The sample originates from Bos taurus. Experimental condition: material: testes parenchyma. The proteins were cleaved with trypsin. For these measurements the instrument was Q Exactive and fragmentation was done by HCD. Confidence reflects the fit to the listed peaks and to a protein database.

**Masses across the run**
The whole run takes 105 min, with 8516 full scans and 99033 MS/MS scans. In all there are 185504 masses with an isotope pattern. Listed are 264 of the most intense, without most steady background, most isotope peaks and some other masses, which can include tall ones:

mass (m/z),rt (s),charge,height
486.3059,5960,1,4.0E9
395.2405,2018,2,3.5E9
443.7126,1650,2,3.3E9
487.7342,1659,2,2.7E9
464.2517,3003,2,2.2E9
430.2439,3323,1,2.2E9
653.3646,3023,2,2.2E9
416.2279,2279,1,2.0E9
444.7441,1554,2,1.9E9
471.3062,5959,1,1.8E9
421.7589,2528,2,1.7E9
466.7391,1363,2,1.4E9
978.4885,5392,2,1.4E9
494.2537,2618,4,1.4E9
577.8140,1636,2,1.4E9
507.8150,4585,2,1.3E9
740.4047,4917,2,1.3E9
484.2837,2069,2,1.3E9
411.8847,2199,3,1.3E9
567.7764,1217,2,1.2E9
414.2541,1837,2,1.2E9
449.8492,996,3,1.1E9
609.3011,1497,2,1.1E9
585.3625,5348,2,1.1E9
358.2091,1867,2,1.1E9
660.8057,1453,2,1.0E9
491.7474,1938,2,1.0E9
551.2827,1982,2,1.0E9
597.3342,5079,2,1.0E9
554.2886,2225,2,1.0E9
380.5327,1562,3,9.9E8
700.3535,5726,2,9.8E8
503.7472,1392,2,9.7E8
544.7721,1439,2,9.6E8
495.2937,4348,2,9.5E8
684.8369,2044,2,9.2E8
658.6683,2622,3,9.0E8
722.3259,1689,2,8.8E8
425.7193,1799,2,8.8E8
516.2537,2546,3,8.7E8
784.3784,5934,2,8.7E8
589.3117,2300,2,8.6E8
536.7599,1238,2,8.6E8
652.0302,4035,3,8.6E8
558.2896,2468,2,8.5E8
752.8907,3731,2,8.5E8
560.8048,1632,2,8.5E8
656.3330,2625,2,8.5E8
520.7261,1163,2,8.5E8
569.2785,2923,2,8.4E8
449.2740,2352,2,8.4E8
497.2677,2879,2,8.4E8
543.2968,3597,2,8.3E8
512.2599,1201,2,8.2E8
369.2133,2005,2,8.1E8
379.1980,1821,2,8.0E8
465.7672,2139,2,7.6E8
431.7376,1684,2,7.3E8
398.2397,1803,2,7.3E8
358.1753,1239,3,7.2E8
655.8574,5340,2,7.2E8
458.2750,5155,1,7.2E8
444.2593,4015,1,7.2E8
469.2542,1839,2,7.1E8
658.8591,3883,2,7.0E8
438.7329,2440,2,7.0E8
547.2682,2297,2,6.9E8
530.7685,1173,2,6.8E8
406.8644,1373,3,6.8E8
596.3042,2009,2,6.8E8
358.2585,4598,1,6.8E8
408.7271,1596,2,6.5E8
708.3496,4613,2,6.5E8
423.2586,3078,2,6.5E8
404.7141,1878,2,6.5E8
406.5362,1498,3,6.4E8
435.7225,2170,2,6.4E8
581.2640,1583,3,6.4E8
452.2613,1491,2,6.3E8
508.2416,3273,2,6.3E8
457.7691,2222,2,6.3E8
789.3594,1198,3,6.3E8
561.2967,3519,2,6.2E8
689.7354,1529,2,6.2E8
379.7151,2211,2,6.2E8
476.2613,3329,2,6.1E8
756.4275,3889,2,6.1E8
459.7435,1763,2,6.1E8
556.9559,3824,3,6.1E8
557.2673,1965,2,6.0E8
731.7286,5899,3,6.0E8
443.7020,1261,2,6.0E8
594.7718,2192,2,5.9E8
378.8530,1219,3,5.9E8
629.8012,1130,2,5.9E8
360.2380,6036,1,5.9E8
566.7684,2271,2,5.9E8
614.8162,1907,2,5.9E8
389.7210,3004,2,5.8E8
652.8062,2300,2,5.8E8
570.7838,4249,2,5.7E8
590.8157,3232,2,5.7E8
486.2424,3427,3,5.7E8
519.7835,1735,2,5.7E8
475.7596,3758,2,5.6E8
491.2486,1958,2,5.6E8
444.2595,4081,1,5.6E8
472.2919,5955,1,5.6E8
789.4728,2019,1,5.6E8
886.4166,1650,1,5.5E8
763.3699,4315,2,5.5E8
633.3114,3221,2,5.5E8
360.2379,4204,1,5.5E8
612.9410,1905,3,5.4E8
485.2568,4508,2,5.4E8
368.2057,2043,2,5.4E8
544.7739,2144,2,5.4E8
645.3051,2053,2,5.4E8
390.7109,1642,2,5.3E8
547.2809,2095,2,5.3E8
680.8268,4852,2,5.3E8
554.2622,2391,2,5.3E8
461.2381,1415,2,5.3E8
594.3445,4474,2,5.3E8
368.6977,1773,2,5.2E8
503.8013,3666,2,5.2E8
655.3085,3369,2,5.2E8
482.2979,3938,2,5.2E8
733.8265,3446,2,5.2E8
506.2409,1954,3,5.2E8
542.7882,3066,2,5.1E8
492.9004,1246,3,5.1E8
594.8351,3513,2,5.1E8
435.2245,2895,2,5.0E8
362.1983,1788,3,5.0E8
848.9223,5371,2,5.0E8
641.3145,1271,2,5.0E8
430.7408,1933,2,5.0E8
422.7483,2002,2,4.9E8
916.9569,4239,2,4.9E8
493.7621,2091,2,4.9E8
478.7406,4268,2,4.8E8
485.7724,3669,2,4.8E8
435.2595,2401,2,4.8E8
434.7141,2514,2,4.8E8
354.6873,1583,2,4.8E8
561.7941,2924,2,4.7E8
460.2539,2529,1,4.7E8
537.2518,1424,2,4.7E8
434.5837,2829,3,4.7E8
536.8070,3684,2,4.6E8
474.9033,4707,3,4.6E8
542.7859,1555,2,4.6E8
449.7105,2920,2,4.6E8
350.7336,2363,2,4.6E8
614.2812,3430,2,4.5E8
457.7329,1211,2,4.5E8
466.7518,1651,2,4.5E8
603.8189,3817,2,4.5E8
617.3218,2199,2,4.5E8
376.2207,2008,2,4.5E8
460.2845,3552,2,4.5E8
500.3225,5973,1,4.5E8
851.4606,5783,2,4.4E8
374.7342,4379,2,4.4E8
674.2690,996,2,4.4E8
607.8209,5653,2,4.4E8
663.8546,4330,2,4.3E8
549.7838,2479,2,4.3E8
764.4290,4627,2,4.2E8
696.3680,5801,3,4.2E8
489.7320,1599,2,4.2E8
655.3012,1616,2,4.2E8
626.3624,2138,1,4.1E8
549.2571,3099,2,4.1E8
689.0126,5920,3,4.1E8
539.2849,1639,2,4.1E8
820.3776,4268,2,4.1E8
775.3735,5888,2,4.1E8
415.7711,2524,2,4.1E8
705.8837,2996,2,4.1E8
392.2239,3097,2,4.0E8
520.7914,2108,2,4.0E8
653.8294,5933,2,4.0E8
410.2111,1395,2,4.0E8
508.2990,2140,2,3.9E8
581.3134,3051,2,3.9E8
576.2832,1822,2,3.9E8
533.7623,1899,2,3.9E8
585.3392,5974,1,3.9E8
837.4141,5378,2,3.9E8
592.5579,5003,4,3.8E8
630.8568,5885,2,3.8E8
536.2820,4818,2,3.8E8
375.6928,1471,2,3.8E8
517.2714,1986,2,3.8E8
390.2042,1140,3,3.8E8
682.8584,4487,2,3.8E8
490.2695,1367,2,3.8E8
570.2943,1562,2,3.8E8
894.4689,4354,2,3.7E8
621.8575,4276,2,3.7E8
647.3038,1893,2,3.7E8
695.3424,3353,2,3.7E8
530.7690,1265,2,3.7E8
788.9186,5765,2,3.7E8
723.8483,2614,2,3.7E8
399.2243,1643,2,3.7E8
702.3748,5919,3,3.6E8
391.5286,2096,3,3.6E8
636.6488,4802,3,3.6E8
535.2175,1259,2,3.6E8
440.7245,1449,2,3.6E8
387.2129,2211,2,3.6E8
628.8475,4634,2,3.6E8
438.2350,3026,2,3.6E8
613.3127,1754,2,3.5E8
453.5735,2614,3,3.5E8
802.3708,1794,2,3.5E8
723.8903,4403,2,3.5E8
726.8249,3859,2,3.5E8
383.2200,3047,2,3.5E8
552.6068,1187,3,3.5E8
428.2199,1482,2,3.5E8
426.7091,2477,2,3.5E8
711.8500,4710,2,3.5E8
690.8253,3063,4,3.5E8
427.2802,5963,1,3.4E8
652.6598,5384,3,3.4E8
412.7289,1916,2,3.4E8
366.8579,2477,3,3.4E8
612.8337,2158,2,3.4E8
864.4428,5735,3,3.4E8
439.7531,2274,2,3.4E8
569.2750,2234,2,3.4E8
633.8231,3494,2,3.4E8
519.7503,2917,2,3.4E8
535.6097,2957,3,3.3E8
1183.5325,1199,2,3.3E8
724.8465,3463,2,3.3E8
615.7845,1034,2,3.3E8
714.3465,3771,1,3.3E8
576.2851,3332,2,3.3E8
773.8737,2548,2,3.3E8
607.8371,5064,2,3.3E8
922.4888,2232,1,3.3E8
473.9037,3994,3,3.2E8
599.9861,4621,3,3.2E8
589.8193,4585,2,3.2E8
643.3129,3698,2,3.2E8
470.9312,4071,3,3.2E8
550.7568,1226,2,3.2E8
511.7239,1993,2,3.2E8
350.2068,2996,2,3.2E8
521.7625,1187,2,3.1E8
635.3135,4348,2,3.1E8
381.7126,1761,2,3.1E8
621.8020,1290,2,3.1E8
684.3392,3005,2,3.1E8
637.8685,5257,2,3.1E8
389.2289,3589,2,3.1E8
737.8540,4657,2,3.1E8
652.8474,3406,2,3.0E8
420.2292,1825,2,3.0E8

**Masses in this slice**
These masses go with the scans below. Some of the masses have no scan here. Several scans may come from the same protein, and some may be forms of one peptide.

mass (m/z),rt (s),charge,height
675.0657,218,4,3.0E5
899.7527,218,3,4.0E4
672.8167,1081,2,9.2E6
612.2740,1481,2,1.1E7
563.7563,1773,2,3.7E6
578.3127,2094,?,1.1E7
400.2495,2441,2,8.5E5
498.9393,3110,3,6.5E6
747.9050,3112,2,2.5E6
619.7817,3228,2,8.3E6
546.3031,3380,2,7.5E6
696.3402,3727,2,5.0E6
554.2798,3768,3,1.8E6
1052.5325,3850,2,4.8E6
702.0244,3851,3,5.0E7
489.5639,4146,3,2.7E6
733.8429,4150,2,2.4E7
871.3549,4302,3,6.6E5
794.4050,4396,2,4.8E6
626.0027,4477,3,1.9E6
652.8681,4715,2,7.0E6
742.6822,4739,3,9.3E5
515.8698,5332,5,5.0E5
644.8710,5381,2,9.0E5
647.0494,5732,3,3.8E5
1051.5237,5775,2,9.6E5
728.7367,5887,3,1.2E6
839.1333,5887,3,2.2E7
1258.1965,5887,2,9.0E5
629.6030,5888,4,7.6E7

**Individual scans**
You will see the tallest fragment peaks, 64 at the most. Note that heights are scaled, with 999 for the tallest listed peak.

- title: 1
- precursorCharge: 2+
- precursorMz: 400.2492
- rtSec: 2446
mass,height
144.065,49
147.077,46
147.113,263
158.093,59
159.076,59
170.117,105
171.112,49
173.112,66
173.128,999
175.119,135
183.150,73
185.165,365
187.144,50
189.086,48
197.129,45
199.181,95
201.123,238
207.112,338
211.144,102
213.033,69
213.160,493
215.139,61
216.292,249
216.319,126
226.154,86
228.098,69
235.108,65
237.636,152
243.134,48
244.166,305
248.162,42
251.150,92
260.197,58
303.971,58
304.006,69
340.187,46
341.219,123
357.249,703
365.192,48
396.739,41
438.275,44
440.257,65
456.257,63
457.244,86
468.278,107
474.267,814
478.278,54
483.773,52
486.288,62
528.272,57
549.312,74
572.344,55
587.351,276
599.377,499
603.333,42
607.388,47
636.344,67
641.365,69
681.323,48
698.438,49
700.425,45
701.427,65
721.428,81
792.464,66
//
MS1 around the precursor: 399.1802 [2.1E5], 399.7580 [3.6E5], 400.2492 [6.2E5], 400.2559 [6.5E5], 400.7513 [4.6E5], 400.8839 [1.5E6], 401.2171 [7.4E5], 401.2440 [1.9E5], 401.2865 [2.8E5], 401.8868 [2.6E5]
Best candidate: TVIEPLK (confidence 99%)
Ions assigned:
- y1+, 147.11
- a2+, 173.13
- b2+, 201.12
- y2+, 260.20
- internal-IEP, 340.19
- y3+, 357.25
- y4-H2O+, 468.28
- y4+, 486.29
- y5+, 599.38
- y6+, 698.44

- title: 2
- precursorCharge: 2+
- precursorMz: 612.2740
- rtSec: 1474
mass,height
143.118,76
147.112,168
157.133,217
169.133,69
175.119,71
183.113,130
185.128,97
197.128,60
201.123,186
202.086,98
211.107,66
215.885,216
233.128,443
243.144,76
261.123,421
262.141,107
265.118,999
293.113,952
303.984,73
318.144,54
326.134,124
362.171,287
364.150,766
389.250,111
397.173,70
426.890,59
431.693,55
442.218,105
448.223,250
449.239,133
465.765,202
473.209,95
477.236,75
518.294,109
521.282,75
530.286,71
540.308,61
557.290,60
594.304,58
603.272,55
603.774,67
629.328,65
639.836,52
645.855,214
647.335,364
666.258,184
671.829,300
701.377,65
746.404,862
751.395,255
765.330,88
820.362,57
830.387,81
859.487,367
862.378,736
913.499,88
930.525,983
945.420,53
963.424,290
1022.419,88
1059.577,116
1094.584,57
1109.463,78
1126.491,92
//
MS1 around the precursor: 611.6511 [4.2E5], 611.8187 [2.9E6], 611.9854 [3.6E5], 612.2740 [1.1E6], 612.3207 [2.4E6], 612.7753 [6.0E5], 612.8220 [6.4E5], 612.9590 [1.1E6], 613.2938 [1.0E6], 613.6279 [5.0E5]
Best candidate: PYTPVSSDDDK (confidence 99%)
Ions assigned:
- y1+, 147.11
- a2+, 233.13
- b2+, 261.12
- y2+, 262.14
- b3+, 362.17
- y8++, 431.69
- y9-H2O++, 473.21
- prec-H2O++, 603.27
- prec-H2O++ iso1, 603.77
- y6+, 666.26
- y7+, 765.33
- y8+, 862.38
- y9-H2O+, 945.42
- y9+, 963.42
- y10-NH3+, 1109.46
- y10+, 1126.49

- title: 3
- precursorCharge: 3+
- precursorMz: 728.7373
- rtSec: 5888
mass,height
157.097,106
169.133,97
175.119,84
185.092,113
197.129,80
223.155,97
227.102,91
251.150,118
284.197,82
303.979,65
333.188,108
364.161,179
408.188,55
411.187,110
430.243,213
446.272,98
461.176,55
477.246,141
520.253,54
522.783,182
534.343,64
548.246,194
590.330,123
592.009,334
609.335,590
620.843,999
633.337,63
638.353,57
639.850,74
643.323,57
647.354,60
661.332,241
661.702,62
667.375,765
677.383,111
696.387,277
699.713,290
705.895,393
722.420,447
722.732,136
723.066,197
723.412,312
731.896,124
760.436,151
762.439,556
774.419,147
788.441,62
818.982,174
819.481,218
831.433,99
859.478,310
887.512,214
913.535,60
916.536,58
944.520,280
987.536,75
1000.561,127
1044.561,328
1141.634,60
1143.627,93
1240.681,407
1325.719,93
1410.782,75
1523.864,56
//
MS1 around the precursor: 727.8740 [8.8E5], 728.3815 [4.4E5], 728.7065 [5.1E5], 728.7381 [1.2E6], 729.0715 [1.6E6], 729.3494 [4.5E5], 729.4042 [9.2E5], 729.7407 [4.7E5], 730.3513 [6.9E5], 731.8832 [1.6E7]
Best candidate: PSPEHILGLPVGQHIYLSAR (confidence 99%)
Ions assigned:
- a2+, 157.10
- internal-PV-CO, 169.13
- y1+, 175.12
- b2+, 185.09
- internal-PV, 197.13
- internal-HI-CO, 223.16
- internal-PE, 227.10
- internal-HI, 251.15
- internal-ILG, 284.20
- y3+, 333.19
- internal-PEH, 364.16
- b4+, 411.19
- y7++, 430.24
- y4+, 446.27
- internal-PEHI, 477.25
- a5+, 520.25
- y9++, 522.78
- b5+, 548.25
- b12-H2O++, 590.33
- y5+, 609.34
- y11++, 620.84
- a6+, 633.34
- b6-H2O+, 643.32
- internal-PEHILG, 647.35
- b6+, 661.33
- y18+++, 667.38
- y12++, 677.38
- y19+++, 696.39
- y13++, 705.90
- y6+, 722.42
- prec-H2O+++, 722.73
- prec-NH3+++, 723.07
- b14++, 731.90
- y14++, 762.44
- b7+, 774.42
- b15++, 788.44
- y15++, 818.98
- y15++ iso1, 819.48
- b8+, 831.43
- y7+, 859.48
- y16++, 887.51
- b9+, 944.52
- y8+, 987.54
- y18++, 1000.56
- y9+, 1044.56
- y10+, 1143.63
- y11+, 1240.68
- b13+, 1325.72
- y13+, 1410.78
- y14+, 1523.86

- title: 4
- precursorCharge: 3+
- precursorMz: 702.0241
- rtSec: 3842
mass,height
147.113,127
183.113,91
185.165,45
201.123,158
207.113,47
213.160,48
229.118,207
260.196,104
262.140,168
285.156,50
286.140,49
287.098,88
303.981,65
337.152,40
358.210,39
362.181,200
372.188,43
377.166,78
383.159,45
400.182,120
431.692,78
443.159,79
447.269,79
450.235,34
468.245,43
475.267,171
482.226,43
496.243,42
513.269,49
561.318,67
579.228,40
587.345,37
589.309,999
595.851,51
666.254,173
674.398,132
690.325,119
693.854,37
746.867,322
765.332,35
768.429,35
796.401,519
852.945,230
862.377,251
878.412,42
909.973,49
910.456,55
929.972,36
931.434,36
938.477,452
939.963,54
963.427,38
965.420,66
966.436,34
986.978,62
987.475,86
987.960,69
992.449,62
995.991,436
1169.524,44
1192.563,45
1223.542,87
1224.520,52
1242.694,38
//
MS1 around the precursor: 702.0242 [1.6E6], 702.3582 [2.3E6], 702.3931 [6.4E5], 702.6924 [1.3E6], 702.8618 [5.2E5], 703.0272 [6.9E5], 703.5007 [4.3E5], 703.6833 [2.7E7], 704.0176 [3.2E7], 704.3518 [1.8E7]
Relative to scan 2, this peptide measures about 880.52 Da heavier. Shared peaks include that scan's y1+, y2+, y6+, y7+, y8+, y8++ and y9+. Moved by the same mass: that scan's b3+ to 1242.69 (b11+ here).
Best candidate: IDGNLVIRPYTPVSSDDDK (confidence 99%)
Ions assigned:
- y1+, 147.11
- internal-LV-CO, 185.17
- a2+, 201.12
- internal-LV, 213.16
- b2+, 229.12
- y2+, 262.14
- internal-GNL, 285.16
- b3+, 286.14
- internal-DGN, 287.10
- a4+, 372.19
- y3+, 377.17
- b4-NH3+, 383.16
- b4+, 400.18
- y8++, 431.69
- b5-NH3+, 496.24
- b5+, 513.27
- y5+, 579.23
- y6+, 666.25
- y12++, 690.33
- y13++, 746.87
- y7+, 765.33
- y14++, 796.40
- y15++, 852.95
- y8+, 862.38
- y16++, 909.97
- y17-NH3++, 929.97
- y17++, 938.48
- y9+, 963.43
- y18-H2O++, 986.98
- y18-NH3++, 987.48
- y18++, 995.99
- y11+, 1223.54
- b11+, 1242.69

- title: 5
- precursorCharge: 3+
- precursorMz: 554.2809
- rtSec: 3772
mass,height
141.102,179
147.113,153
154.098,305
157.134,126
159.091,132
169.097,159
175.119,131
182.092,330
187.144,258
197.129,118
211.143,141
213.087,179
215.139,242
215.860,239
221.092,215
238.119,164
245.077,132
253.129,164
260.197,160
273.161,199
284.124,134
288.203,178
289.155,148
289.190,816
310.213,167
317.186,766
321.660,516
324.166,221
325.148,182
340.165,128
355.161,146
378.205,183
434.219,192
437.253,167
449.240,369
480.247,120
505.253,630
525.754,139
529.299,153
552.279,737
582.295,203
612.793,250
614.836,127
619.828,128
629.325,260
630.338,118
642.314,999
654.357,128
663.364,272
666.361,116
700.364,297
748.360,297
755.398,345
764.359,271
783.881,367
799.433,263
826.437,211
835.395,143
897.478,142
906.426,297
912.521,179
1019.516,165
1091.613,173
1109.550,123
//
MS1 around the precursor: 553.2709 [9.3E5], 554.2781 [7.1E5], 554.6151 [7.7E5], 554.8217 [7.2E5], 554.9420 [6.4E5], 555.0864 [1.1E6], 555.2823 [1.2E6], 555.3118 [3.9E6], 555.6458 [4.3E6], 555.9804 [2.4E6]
Best candidate: QAAAID(-h2o)PDAALHAVC(cam)R (confidence 35%)
Ions assigned:
- y1+, 175.12
- b2-H2O+, 182.09
- internal-PD, 213.09
- y4++, 253.13
- internal-PDA, 284.12
- y5++, 321.66
- b4-H2O+, 324.17
- b4-NH3+, 325.15
- internal-PDAA, 355.16
- y6++, 378.21
- y3+, 434.22
- b5-H2O+, 437.25
- y8++, 449.24
- y4+, 505.25
- b6+, 552.28
- y5+, 642.31
- y6+, 755.40
- b8+, 764.36
- y7+, 826.44
- b9+, 835.40
- y8+, 897.48
- b10+, 906.43
- b11+, 1019.52
- y10+, 1109.55

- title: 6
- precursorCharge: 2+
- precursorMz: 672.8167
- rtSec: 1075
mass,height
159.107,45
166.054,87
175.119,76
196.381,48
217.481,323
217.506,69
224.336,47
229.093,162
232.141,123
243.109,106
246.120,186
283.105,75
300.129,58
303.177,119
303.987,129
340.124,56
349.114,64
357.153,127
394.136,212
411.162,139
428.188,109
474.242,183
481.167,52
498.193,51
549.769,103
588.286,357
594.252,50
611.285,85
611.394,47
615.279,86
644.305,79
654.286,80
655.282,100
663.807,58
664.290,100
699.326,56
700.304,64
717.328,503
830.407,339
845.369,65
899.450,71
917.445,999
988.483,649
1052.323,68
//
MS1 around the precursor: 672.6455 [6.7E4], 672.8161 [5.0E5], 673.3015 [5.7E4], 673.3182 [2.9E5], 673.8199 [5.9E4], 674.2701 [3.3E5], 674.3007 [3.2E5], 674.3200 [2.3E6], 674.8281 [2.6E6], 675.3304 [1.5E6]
Best candidate: GGNQASLENGNAGR (confidence 99%)
Ions assigned:
- y1+, 175.12
- b3+, 229.09
- y2+, 232.14
- internal-NQ, 243.11
- internal-GNQ, 300.13
- y3+, 303.18
- b4-NH3+, 340.12
- b4+, 357.15
- b5-NH3+, 411.16
- b5+, 428.19
- y5+, 474.24
- b6-NH3+, 498.19
- y11-H2O++, 549.77
- y6+, 588.29
- y13++, 644.31
- prec-H2O++, 663.81
- y7-NH3+, 700.30
- y7+, 717.33
- y8+, 830.41
- y9+, 917.45
- y10+, 988.48

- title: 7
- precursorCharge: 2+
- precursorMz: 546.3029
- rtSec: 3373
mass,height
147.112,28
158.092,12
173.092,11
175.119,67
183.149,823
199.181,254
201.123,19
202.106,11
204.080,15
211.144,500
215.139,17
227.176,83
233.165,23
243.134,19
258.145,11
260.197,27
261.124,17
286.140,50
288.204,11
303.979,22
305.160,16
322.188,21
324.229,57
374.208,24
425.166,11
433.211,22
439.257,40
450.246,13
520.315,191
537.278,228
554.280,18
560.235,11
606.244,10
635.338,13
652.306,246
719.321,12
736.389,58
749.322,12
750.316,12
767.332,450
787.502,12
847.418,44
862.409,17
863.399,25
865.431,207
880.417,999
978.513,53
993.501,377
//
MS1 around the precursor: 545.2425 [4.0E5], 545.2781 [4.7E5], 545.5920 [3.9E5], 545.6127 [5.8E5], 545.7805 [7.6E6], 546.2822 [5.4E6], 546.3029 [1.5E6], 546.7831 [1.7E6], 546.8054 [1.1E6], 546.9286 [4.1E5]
Best candidate: LLETDPYLK (confidence 99%)
Ions assigned:
- y1+, 147.11
- a2+, 199.18
- b2+, 227.18
- y2+, 260.20
- b4-H2O+, 439.26
- y4+, 520.32
- b5-H2O+, 554.28
- y5+, 635.34
- y6+, 736.39
- y7-H2O+, 847.42
- y7+, 865.43
- y8+, 978.51

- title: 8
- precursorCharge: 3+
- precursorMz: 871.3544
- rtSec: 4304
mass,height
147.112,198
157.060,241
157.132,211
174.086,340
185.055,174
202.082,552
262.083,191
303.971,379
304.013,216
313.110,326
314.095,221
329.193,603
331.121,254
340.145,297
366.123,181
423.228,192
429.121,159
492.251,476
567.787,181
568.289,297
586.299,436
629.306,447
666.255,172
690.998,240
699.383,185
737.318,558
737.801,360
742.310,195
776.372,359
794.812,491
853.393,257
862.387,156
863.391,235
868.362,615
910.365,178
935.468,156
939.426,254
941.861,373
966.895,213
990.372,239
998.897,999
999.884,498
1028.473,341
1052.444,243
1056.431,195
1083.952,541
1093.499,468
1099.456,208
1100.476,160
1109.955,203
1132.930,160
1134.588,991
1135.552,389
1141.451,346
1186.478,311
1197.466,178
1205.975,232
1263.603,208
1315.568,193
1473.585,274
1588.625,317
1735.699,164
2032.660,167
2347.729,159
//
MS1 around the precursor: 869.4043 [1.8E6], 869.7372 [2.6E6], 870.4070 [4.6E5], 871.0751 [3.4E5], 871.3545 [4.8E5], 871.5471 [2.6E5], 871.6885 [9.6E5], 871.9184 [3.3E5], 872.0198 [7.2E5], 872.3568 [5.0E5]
Best candidate: NSEDGLNM(ox)FDGTESC(cam)YFHYGPR (confidence 99%)
Ions assigned:
- a2+, 174.09
- b2-NH3+, 185.06
- b2+, 202.08
- internal-NM(ox), 262.08
- b3-H2O+, 313.11
- b3-NH3+, 314.10
- y3+, 329.19
- b3+, 331.12
- b4-NH3+, 429.12
- y4+, 492.25
- y5+, 629.31
- y12++, 737.32
- y6+, 776.37
- y13++, 794.81
- y14++, 868.36
- y7+, 939.43
- y15++, 941.86
- y16-CH4SO++, 966.90
- y16-NH3++, 990.37
- y16++, 998.90
- y18++, 1083.95
- y8+, 1099.46
- y19-NH3++, 1132.93
- y19++, 1141.45
- y9+, 1186.48
- y20-NH3++, 1197.47
- y20++, 1205.98
- y10+, 1315.57
- y12+, 1473.59
- y13+, 1588.63
- y14+, 1735.70

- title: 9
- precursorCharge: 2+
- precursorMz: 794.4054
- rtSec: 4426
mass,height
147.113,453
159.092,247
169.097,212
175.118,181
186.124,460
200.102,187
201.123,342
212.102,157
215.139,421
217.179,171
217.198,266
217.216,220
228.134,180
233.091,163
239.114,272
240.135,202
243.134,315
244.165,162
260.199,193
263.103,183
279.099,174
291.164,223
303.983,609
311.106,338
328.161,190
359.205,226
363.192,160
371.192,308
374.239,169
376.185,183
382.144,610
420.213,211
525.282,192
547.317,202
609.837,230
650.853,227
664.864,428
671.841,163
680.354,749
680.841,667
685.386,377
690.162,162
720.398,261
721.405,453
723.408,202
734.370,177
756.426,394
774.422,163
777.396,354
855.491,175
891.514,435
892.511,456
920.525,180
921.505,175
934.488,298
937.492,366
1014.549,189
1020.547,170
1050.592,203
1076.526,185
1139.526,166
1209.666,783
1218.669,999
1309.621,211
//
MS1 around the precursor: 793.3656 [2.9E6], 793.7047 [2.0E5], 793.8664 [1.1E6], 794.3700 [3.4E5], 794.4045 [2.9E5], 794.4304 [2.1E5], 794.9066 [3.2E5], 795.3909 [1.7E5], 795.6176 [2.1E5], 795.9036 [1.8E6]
Best candidate: no peptide assigned

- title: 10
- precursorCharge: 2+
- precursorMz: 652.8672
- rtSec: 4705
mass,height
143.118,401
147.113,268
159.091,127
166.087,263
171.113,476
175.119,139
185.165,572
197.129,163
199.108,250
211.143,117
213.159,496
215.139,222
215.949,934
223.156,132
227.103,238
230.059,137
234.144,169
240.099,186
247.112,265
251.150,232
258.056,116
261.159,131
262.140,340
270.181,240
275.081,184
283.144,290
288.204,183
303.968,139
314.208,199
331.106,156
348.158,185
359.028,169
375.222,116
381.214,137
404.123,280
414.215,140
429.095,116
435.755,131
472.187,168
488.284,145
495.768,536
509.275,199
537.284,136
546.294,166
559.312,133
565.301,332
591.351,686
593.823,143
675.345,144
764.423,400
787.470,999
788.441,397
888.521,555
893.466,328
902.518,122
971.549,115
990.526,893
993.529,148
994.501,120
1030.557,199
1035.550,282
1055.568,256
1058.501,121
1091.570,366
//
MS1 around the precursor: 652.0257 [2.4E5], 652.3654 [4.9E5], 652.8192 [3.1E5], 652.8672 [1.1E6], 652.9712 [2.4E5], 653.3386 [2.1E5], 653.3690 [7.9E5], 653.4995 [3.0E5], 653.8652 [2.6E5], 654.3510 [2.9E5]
Best candidate: AVVM(ox)TPVPLFSK (confidence 98%)
Ions assigned:
- a2+, 143.12
- y1+, 147.11
- b2+, 171.11
- y2+, 234.14
- b3+, 270.18
- internal-VM(ox)T, 348.16
- y3+, 381.21
- y8-H2O++, 435.76
- y9-H2O++, 509.28
- y5+, 591.35
- y7+, 787.47
- y8+, 888.52
- y9-CH4SO+, 971.55
- y9+, 1035.55
Probably mixed in: C(cam)NEIINWLDK, charge 2, m/z 652.82; its peaks: y2+ 262.14, b2+ 275.08, y3+ 375.22, b3+ 404.12, y5+ 675.35, y8+ 1030.56

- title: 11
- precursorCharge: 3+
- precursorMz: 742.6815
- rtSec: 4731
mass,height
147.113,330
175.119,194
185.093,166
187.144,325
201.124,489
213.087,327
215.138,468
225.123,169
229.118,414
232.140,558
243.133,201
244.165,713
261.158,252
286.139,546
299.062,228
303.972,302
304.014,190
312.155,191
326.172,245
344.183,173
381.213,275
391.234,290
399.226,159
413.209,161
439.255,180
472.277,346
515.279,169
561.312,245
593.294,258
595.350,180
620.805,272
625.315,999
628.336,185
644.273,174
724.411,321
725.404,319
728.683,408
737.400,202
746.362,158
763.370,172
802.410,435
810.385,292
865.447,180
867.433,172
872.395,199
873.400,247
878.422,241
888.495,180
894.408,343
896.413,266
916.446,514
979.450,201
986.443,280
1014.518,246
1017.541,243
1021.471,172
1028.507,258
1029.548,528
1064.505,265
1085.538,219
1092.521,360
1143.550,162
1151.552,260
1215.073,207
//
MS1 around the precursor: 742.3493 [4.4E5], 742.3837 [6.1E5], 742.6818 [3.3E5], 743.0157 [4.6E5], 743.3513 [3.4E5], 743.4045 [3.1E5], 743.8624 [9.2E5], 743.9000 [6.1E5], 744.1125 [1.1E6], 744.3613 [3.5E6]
Best candidate: GSHQFSLDNPDYQQAFFPK (confidence 99%)
Ions assigned:
- y1+, 147.11
- y2+, 244.17
- y3+, 391.23
- y10++, 620.81
- b6+, 644.27
- y6+, 737.40
- y7+, 865.45
- b8+, 872.40
- b9+, 986.44
- y8+, 1028.51
- y9+, 1143.55

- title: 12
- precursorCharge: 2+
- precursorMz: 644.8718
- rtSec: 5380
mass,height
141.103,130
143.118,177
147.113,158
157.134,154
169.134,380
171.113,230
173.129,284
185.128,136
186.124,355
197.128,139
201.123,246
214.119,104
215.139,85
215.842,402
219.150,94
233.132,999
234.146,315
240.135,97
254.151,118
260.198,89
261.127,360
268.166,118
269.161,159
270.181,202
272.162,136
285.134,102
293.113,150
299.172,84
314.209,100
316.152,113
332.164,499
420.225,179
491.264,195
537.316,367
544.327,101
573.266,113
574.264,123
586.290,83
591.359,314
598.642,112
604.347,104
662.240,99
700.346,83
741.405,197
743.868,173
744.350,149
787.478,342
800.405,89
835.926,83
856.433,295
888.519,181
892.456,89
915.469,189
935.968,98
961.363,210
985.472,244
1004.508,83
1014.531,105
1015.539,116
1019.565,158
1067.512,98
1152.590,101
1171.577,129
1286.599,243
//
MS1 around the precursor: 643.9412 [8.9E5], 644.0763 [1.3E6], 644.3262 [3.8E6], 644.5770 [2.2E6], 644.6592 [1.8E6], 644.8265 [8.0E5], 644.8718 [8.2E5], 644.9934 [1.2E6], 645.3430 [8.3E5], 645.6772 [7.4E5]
Relative to scan 10, the neutral mass is about 15.99 Da lighter. Shared peaks include scan 10's b2+, b3+, y1+, y2+, y5+, y7+ and y8+. Shifted by that mass: that scan's y9+ to 1019.57.
Best candidate: AVVMTPVPLFSK (confidence 99%)
Ions assigned:
- a2+, 143.12
- y1+, 147.11
- b2+, 171.11
- y2+, 234.15
- b3+, 270.18
- y5+, 591.36
- y7+, 787.48
- y8+, 888.52
- y9+, 1019.57

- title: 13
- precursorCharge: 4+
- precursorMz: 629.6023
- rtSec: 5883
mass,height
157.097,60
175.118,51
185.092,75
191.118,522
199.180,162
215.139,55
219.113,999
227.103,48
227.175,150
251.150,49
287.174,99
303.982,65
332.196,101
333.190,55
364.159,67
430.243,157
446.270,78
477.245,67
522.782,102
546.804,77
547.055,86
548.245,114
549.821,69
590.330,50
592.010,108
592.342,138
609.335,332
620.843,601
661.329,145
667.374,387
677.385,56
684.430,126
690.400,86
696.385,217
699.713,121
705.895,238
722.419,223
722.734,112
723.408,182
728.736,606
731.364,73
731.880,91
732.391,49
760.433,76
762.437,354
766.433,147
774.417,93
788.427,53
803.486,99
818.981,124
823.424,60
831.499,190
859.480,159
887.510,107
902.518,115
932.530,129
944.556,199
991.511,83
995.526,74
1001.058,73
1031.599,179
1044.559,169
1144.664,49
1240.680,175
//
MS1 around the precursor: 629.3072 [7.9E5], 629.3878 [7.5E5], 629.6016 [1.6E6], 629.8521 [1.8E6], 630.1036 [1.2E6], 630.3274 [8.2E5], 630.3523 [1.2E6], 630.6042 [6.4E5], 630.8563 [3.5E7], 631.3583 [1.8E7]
Compared with scan 3, this peptide measures about 331.19 Da heavier. The two peak together, so the shorter may have broken off the longer in the ion source. Shared peaks include scan 3's y11++, y12++, y13++, y14++, y15++, y16++, y18+++ and y19+++.
Best candidate: FALPSPEHILGLPVGQHIYLSAR (confidence 99%)
Ions assigned:
- internal-VG, 157.10
- y1+, 175.12
- internal-PS, 185.09
- a2+, 191.12
- b2+, 219.11
- internal-PE, 227.10
- internal-HI, 251.15
- b3+, 332.20
- y3+, 333.19
- internal-PEH, 364.16
- y7++, 430.24
- y4+, 446.27
- internal-PEHI, 477.25
- y9++, 522.78
- y20++++, 546.80
- y20++++ iso1, 547.06
- internal-PSPEH, 548.25
- internal-PEHIL, 590.33
- y16+++, 592.01
- y16+++ iso1, 592.34
- y5+, 609.34
- y11++, 620.84
- internal-PSPEHI, 661.33
- y18+++, 667.37
- y12++, 677.39
- y19+++, 696.39
- y13++, 705.90
- y6+, 722.42
- y20+++, 728.74
- y14++, 762.44
- y21+++, 766.43
- y15++, 818.98
- y7+, 859.48
- y16++, 887.51
- y9+, 1044.56
- y11+, 1240.68
Probably mixed in: ILVELSTLLEK, charge 2, m/z 629.39; its peaks: b2+ 227.18, y6+ 690.40, y7+ 803.49, y8+ 932.53, y9+ 1031.60

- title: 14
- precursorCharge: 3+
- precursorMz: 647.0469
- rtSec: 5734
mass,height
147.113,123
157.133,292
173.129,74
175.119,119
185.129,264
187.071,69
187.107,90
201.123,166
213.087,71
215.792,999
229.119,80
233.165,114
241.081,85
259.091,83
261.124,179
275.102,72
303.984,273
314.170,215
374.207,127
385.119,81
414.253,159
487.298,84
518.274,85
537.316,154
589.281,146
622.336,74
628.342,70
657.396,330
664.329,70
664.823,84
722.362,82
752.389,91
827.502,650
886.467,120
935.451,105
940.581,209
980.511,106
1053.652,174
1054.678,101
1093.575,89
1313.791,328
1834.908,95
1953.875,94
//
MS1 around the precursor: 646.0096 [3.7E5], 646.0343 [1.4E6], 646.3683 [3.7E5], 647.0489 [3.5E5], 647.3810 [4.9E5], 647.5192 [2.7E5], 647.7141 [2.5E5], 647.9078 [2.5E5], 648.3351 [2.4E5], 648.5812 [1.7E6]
Best candidate: IAEVGGVPYLLPLVNEKK (confidence 90%)
Ions assigned:
- y1+, 147.11
- a2+, 157.13
- b2+, 185.13
- internal-EV-CO, 201.12
- internal-EV, 229.12
- internal-PY, 261.12
- b3+, 314.17
- internal-PYL, 374.21
- y7++, 414.25
- y11++, 657.40
- y7+, 827.50
- b9+, 886.47
- y8+, 940.58
- y11+, 1313.79

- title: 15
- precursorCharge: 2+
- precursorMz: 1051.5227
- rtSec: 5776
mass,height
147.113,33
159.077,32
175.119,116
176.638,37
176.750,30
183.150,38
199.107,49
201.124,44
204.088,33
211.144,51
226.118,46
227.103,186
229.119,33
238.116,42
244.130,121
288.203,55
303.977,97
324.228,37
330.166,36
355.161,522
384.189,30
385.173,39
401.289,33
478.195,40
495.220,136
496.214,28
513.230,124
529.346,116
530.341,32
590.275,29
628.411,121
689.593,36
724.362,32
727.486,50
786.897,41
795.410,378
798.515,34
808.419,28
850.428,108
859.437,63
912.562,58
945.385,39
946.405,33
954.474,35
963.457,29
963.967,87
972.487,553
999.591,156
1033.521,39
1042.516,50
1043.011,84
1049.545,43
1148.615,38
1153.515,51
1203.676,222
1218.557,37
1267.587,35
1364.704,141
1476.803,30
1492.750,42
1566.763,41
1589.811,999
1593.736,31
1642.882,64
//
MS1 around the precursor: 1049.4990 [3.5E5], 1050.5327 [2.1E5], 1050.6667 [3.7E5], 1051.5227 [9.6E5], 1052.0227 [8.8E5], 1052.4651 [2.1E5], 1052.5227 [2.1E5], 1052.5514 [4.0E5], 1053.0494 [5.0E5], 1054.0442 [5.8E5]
Best candidate: GTPEQPQ(deam)C(cam)GFSNAVVQILR (confidence 90%)
Ions assigned:
- b2+, 159.08
- y1+, 175.12
- internal-TP, 199.11
- internal-QP, 226.12
- internal-PE, 227.10
- b3-H2O+, 238.12
- y2+, 288.20
- internal-PEQ, 355.16
- b4+, 385.17
- y3+, 401.29
- b5-H2O+, 495.22
- b5+, 513.23
- y4+, 529.35
- y5+, 628.41
- y6+, 727.49
- y14-NH3++, 786.90
- y14++, 795.41
- y7+, 798.52
- y15-H2O++, 850.43
- y15++, 859.44
- y8+, 912.56
- y17-NH3++, 963.97
- y17++, 972.49
- y9+, 999.59
- prec-H2O++, 1042.52
- prec-NH3++, 1043.01
- y11+, 1203.68
- y13+, 1492.75
- y14+, 1589.81

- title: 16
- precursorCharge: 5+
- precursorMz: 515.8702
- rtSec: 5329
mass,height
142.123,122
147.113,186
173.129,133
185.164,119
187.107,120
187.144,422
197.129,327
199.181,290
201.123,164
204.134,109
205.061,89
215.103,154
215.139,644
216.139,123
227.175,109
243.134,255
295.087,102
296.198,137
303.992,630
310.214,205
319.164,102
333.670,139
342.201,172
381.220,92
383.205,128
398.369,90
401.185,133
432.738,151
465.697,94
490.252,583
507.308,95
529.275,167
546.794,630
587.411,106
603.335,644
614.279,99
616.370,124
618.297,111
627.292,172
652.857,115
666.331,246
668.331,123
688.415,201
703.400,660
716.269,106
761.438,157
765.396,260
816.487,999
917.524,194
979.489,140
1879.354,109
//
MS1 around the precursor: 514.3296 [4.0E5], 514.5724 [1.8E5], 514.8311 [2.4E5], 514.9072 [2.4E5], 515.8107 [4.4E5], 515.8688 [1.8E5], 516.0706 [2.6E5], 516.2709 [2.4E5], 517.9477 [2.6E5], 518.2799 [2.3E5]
Best candidate: ELVDTAHSM(ox)GITVLLDVVHSHASK (confidence 99%)
Ions assigned:
- y1+, 147.11
- internal-TV-CO, 173.13
- internal-VD-CO, 187.11
- internal-LL-CO, 199.18
- internal-TV, 201.12
- internal-VD, 215.10
- a2+, 215.14
- a2+ iso1, 216.14
- internal-LL, 227.18
- b2+, 243.13
- y6++, 333.67
- b3+, 342.20
- y7++, 383.21
- y8++, 432.74
- y9++, 490.25
- y5+, 529.28
- y10++, 546.79
- y11++, 603.34
- b12-H2O++, 627.29
- y6+, 666.33
- y13++, 703.40
- y7+, 765.40
- y9+, 979.49

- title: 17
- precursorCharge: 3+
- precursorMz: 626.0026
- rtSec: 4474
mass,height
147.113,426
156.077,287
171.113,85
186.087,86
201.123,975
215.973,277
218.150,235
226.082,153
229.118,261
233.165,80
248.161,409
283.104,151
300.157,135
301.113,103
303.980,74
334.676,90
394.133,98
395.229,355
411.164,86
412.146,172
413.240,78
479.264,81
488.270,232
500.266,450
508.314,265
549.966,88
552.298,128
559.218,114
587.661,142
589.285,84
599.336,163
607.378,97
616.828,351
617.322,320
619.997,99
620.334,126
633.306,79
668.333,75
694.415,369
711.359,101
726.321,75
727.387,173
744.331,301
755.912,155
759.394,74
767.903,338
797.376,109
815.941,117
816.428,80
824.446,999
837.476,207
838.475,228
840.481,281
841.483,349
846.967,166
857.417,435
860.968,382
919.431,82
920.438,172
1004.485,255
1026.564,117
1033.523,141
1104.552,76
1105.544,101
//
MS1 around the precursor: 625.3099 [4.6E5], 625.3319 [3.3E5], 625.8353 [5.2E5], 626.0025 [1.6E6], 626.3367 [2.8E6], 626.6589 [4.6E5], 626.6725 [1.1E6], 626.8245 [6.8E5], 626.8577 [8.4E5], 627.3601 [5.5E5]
Best candidate: DILLRPELEELRNEH (confidence 99%)
Ions assigned:
- y1+, 156.08
- a2+, 201.12
- b2+, 229.12
- y5++, 334.68
- y13+++, 549.97
- y14+++, 587.66
- prec-H2O+++, 620.00
- prec-NH3+++, 620.33
- y10++, 633.31
- y11++, 711.36
- y12-NH3++, 759.39
- y12++, 767.90
- y13-NH3++, 815.94
- y13++, 824.45
- b7+, 837.48
- b14++, 860.97

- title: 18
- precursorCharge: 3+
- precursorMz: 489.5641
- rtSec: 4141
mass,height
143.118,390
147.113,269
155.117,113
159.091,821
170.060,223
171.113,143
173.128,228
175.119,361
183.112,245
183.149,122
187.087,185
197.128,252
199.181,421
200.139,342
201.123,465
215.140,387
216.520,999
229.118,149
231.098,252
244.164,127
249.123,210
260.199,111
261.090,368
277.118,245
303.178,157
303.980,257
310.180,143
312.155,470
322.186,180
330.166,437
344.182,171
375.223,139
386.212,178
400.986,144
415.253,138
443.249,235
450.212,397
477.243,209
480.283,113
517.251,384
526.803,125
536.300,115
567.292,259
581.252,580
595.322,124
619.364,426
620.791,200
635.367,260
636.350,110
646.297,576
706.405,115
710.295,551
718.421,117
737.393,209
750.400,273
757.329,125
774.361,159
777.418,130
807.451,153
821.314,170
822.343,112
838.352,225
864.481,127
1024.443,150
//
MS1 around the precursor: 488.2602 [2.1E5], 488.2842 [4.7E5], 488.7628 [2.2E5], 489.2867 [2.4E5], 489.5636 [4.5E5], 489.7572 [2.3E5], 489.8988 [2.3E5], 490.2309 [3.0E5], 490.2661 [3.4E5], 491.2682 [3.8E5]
Best candidate: VTEIWQEMM(ox)QR (confidence 98%)
Ions assigned:
- immonium W, 159.09
- a2+, 173.13
- y1+, 175.12
- b2-H2O+, 183.11
- b2+, 201.12
- y2+, 303.18
- b3-H2O+, 312.16
- b3+, 330.17
- internal-TEI, 344.18
- y3-CH4SO+, 386.21
- a4+, 415.25
- b4+, 443.25
- y3+, 450.21
- y4-CH4SO+, 517.25
- y4+, 581.25
- y5-CH4SO+, 646.30
- y5+, 710.30
- y6-CH4SO+, 774.36
- y6+, 838.35
- y7+, 1024.44

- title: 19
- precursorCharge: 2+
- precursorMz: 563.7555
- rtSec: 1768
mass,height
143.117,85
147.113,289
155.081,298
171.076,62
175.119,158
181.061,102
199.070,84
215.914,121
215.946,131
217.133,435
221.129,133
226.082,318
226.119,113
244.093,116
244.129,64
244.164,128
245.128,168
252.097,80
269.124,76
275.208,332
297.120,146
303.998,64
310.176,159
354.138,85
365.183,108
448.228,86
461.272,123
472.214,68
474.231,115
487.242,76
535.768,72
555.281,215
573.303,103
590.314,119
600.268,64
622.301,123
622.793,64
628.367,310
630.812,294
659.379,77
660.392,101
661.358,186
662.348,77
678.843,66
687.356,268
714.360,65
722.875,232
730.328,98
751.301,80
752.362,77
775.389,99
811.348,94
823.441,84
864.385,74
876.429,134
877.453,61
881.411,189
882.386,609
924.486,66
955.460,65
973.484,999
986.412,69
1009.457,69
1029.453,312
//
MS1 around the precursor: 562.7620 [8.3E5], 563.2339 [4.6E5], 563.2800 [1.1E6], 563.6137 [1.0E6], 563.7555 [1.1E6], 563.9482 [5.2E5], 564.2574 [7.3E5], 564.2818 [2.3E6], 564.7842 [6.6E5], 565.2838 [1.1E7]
Best candidate: PFANEEEYK (confidence 99%)
Ions assigned:
- y1+, 147.11
- a2+, 217.13
- b2+, 245.13
- y2+, 310.18
- y6+, 811.35
- y7+, 882.39
- y8+, 1029.45

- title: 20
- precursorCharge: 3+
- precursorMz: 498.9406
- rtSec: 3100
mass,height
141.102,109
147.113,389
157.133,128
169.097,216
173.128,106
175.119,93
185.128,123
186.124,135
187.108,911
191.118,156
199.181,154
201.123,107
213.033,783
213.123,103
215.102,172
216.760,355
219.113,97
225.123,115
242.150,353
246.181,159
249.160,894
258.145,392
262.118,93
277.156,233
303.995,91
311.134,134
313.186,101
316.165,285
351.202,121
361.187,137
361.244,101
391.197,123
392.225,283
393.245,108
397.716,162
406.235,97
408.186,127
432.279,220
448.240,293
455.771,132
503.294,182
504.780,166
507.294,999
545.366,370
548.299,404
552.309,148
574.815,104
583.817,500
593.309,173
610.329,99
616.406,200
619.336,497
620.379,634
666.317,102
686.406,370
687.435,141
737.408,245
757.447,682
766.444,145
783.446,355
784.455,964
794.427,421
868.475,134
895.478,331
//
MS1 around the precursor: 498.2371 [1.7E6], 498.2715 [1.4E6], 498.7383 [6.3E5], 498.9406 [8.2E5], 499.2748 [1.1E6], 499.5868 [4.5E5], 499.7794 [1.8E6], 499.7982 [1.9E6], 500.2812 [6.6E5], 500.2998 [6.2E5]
Best candidate: SGLAASLTGPHSIAGR (confidence 99%)
Ions assigned:
- y1+, 175.12
- internal-GLA, 242.15
- b3+, 258.15
- internal-GLAA, 313.19
- y8++, 397.72
- y9++, 448.24
- y5+, 503.29
- y10++, 504.78
- y11++, 548.30
- y12-H2O++, 574.82
- y12++, 583.82
- y13-H2O++, 610.33
- y13++, 619.34
- y7+, 737.41
- y8+, 794.43
- y9+, 895.48

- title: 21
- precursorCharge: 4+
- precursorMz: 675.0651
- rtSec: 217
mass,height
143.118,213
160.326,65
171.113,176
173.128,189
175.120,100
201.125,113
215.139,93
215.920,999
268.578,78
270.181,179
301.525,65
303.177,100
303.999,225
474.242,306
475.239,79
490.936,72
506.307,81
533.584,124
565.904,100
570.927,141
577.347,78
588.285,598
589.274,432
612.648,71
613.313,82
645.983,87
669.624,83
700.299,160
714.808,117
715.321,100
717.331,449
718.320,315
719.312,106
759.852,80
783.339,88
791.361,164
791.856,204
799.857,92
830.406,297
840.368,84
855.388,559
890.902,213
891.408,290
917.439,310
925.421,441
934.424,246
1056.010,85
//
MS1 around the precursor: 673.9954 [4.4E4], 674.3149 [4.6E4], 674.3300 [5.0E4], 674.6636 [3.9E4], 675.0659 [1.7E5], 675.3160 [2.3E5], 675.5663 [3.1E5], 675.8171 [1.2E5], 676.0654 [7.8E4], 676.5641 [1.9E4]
Compared with scan 6, the neutral mass is about 1352.61 Da heavier. Shared peaks include that scan's y1+, y3+, y5+, y6+, y7+, y8+ and y9+.
Best candidate: AVVVHAGEDDM(ox)GRGGNQASLENGNAGR (confidence 99%)
Ions assigned:
- a2+, 143.12
- b2+, 171.11
- internal-SL-CO, 173.13
- y1+, 175.12
- internal-SL, 201.13
- b3+, 270.18
- y3+, 303.18
- y5+, 474.24
- b5+, 506.31
- b6+, 577.35
- y6+, 588.29
- y7-NH3+, 700.30
- y7+, 717.33
- b16++, 791.36
- b16++ iso1, 791.86
- y8+, 830.41
- b17++, 855.39
- b18++, 890.90
- b18++ iso1, 891.41
- y9+, 917.44
- b19-H2O++, 925.42
- b19++, 934.42

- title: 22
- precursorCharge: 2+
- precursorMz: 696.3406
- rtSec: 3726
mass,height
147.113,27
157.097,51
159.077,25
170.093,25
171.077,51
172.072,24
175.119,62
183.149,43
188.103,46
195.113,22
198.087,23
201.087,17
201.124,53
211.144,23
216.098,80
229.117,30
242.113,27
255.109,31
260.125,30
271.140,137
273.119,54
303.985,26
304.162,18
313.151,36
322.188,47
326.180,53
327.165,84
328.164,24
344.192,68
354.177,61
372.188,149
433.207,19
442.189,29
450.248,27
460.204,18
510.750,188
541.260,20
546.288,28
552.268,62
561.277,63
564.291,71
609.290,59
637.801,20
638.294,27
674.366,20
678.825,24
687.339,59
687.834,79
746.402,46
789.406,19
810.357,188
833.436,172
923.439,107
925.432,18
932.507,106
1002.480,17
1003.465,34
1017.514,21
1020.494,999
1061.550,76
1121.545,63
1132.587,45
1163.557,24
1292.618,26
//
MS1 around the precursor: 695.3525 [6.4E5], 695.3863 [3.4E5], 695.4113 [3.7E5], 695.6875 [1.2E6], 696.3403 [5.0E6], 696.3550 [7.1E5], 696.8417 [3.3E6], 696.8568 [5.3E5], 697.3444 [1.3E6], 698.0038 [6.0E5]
Best candidate: VGNTPLDMNQFR (confidence 99%)
Ions assigned:
- b2+, 157.10
- internal-GN, 172.07
- y1+, 175.12
- internal-PL-CO, 183.15
- internal-NT-CO, 188.10
- internal-NT-H2O, 198.09
- internal-LD-CO, 201.12
- internal-PL, 211.14
- internal-NT, 216.10
- internal-LD, 229.12
- internal-GNT-H2O, 255.11
- b3+, 271.14
- internal-GNT, 273.12
- internal-NTP, 313.15
- y2+, 322.19
- a4+, 344.19
- b4-H2O+, 354.18
- b4+, 372.19
- y3+, 450.25
- y8++, 510.75
- y9-H2O++, 552.27
- y9++, 561.28
- y4+, 564.29
- y10-H2O++, 609.29
- y11-H2O++, 637.80
- y11-NH3++, 638.29
- prec-H2O++, 687.34
- prec-NH3++, 687.83
- y6+, 810.36
- y7+, 923.44
- y8-H2O+, 1002.48
- y8-NH3+, 1003.47
- y8+, 1020.49
- y9+, 1121.55
- y11+, 1292.62
Probably mixed in: TGTAEVSSILEER, charge 2, m/z 696.36; its peaks: b2+ 159.08, b3+ 260.13, y2+ 304.16, y3+ 433.21, b5+ 460.20, y4+ 546.29, y6+ 746.40, y7+ 833.44, y8+ 932.51, y9+ 1061.55, y10+ 1132.59

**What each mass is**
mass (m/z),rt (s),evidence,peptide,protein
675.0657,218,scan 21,AVVVHAGEDDM(ox)GRGGNQASLENGNAGR,SOD3
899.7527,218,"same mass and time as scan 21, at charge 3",AVVVHAGEDDM(ox)GRGGNQASLENGNAGR,SOD3
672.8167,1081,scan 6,GGNQASLENGNAGR,SOD3
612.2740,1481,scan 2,PYTPVSSDDDK,CYB5R3
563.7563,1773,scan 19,PFANEEEYK,CROT
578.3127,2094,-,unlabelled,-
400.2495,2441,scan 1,TVIEPLK,POLD1
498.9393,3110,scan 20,SGLAASLTGPHSIAGR,SOD3
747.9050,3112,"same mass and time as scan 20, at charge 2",SGLAASLTGPHSIAGR,SOD3
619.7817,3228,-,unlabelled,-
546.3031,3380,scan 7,LLETDPYLK,GBE1
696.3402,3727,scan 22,VGNTPLDMNQFR,CROT
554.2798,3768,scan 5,QAAAID(-h2o)PDAALHAVC(cam)R (only a guess),"SOD3, if the peptide is right"
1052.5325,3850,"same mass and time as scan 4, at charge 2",IDGNLVIRPYTPVSSDDDK,CYB5R3
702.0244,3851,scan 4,IDGNLVIRPYTPVSSDDDK,CYB5R3
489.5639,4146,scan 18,VTEIWQEMM(ox)QR,SOD3
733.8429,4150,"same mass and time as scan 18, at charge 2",VTEIWQEMM(ox)QR,SOD3
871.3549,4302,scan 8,NSEDGLNM(ox)FDGTESC(cam)YFHYGPR,GBE1
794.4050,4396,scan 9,unlabelled,-
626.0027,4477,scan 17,DILLRPELEELRNEH,CYB5R3
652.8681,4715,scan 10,AVVM(ox)TPVPLFSK,GAK
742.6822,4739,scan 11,GSHQFSLDNPDYQQAFFPK,EGFR
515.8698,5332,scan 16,ELVDTAHSM(ox)GITVLLDVVHSHASK,GBE1
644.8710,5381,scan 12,AVVMTPVPLFSK,GAK
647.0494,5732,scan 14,IAEVGGVPYLLPLVNEKK,Ester hydrolase C11orf54 homolog (Q2HJH3)
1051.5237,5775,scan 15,GTPEQPQ(deam)C(cam)GFSNAVVQILR,GLRX5
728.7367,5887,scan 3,PSPEHILGLPVGQHIYLSAR,CYB5R3
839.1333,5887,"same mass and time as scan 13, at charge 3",FALPSPEHILGLPVGQHIYLSAR,CYB5R3
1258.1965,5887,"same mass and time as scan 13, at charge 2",FALPSPEHILGLPVGQHIYLSAR,CYB5R3
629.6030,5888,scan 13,FALPSPEHILGLPVGQHIYLSAR,CYB5R3

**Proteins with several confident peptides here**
- Scans 2, 3, 4, 13 and 17: 5 peptides of NADH-cytochrome b5 reductase 3 (CYB5R3, P07514). These scans cover residues 62-103 and 215-229 of its 301 residues.
- Scans 6, 18, 20 and 21: 4 peptides of Superoxide dismutase [Cu-Zn] (SOD3, A0AAA9TFG3). These scans cover residues 97-107 and 220-262 of its 299 residues. Scan 5 may belong here too.
- Scans 7, 8 and 16: 3 peptides of 1,4-alpha-glucan-branching enzyme (GBE1, A0A3Q1MPG8). These scans cover residues 34-42 and 274-319 of its 705 residues.
- Scans 19 and 22: 2 peptides of Peroxisomal carnitine O-octanoyltransferase (CROT, O19094). These scans cover residues 41-49 and 149-160 of its 612 residues.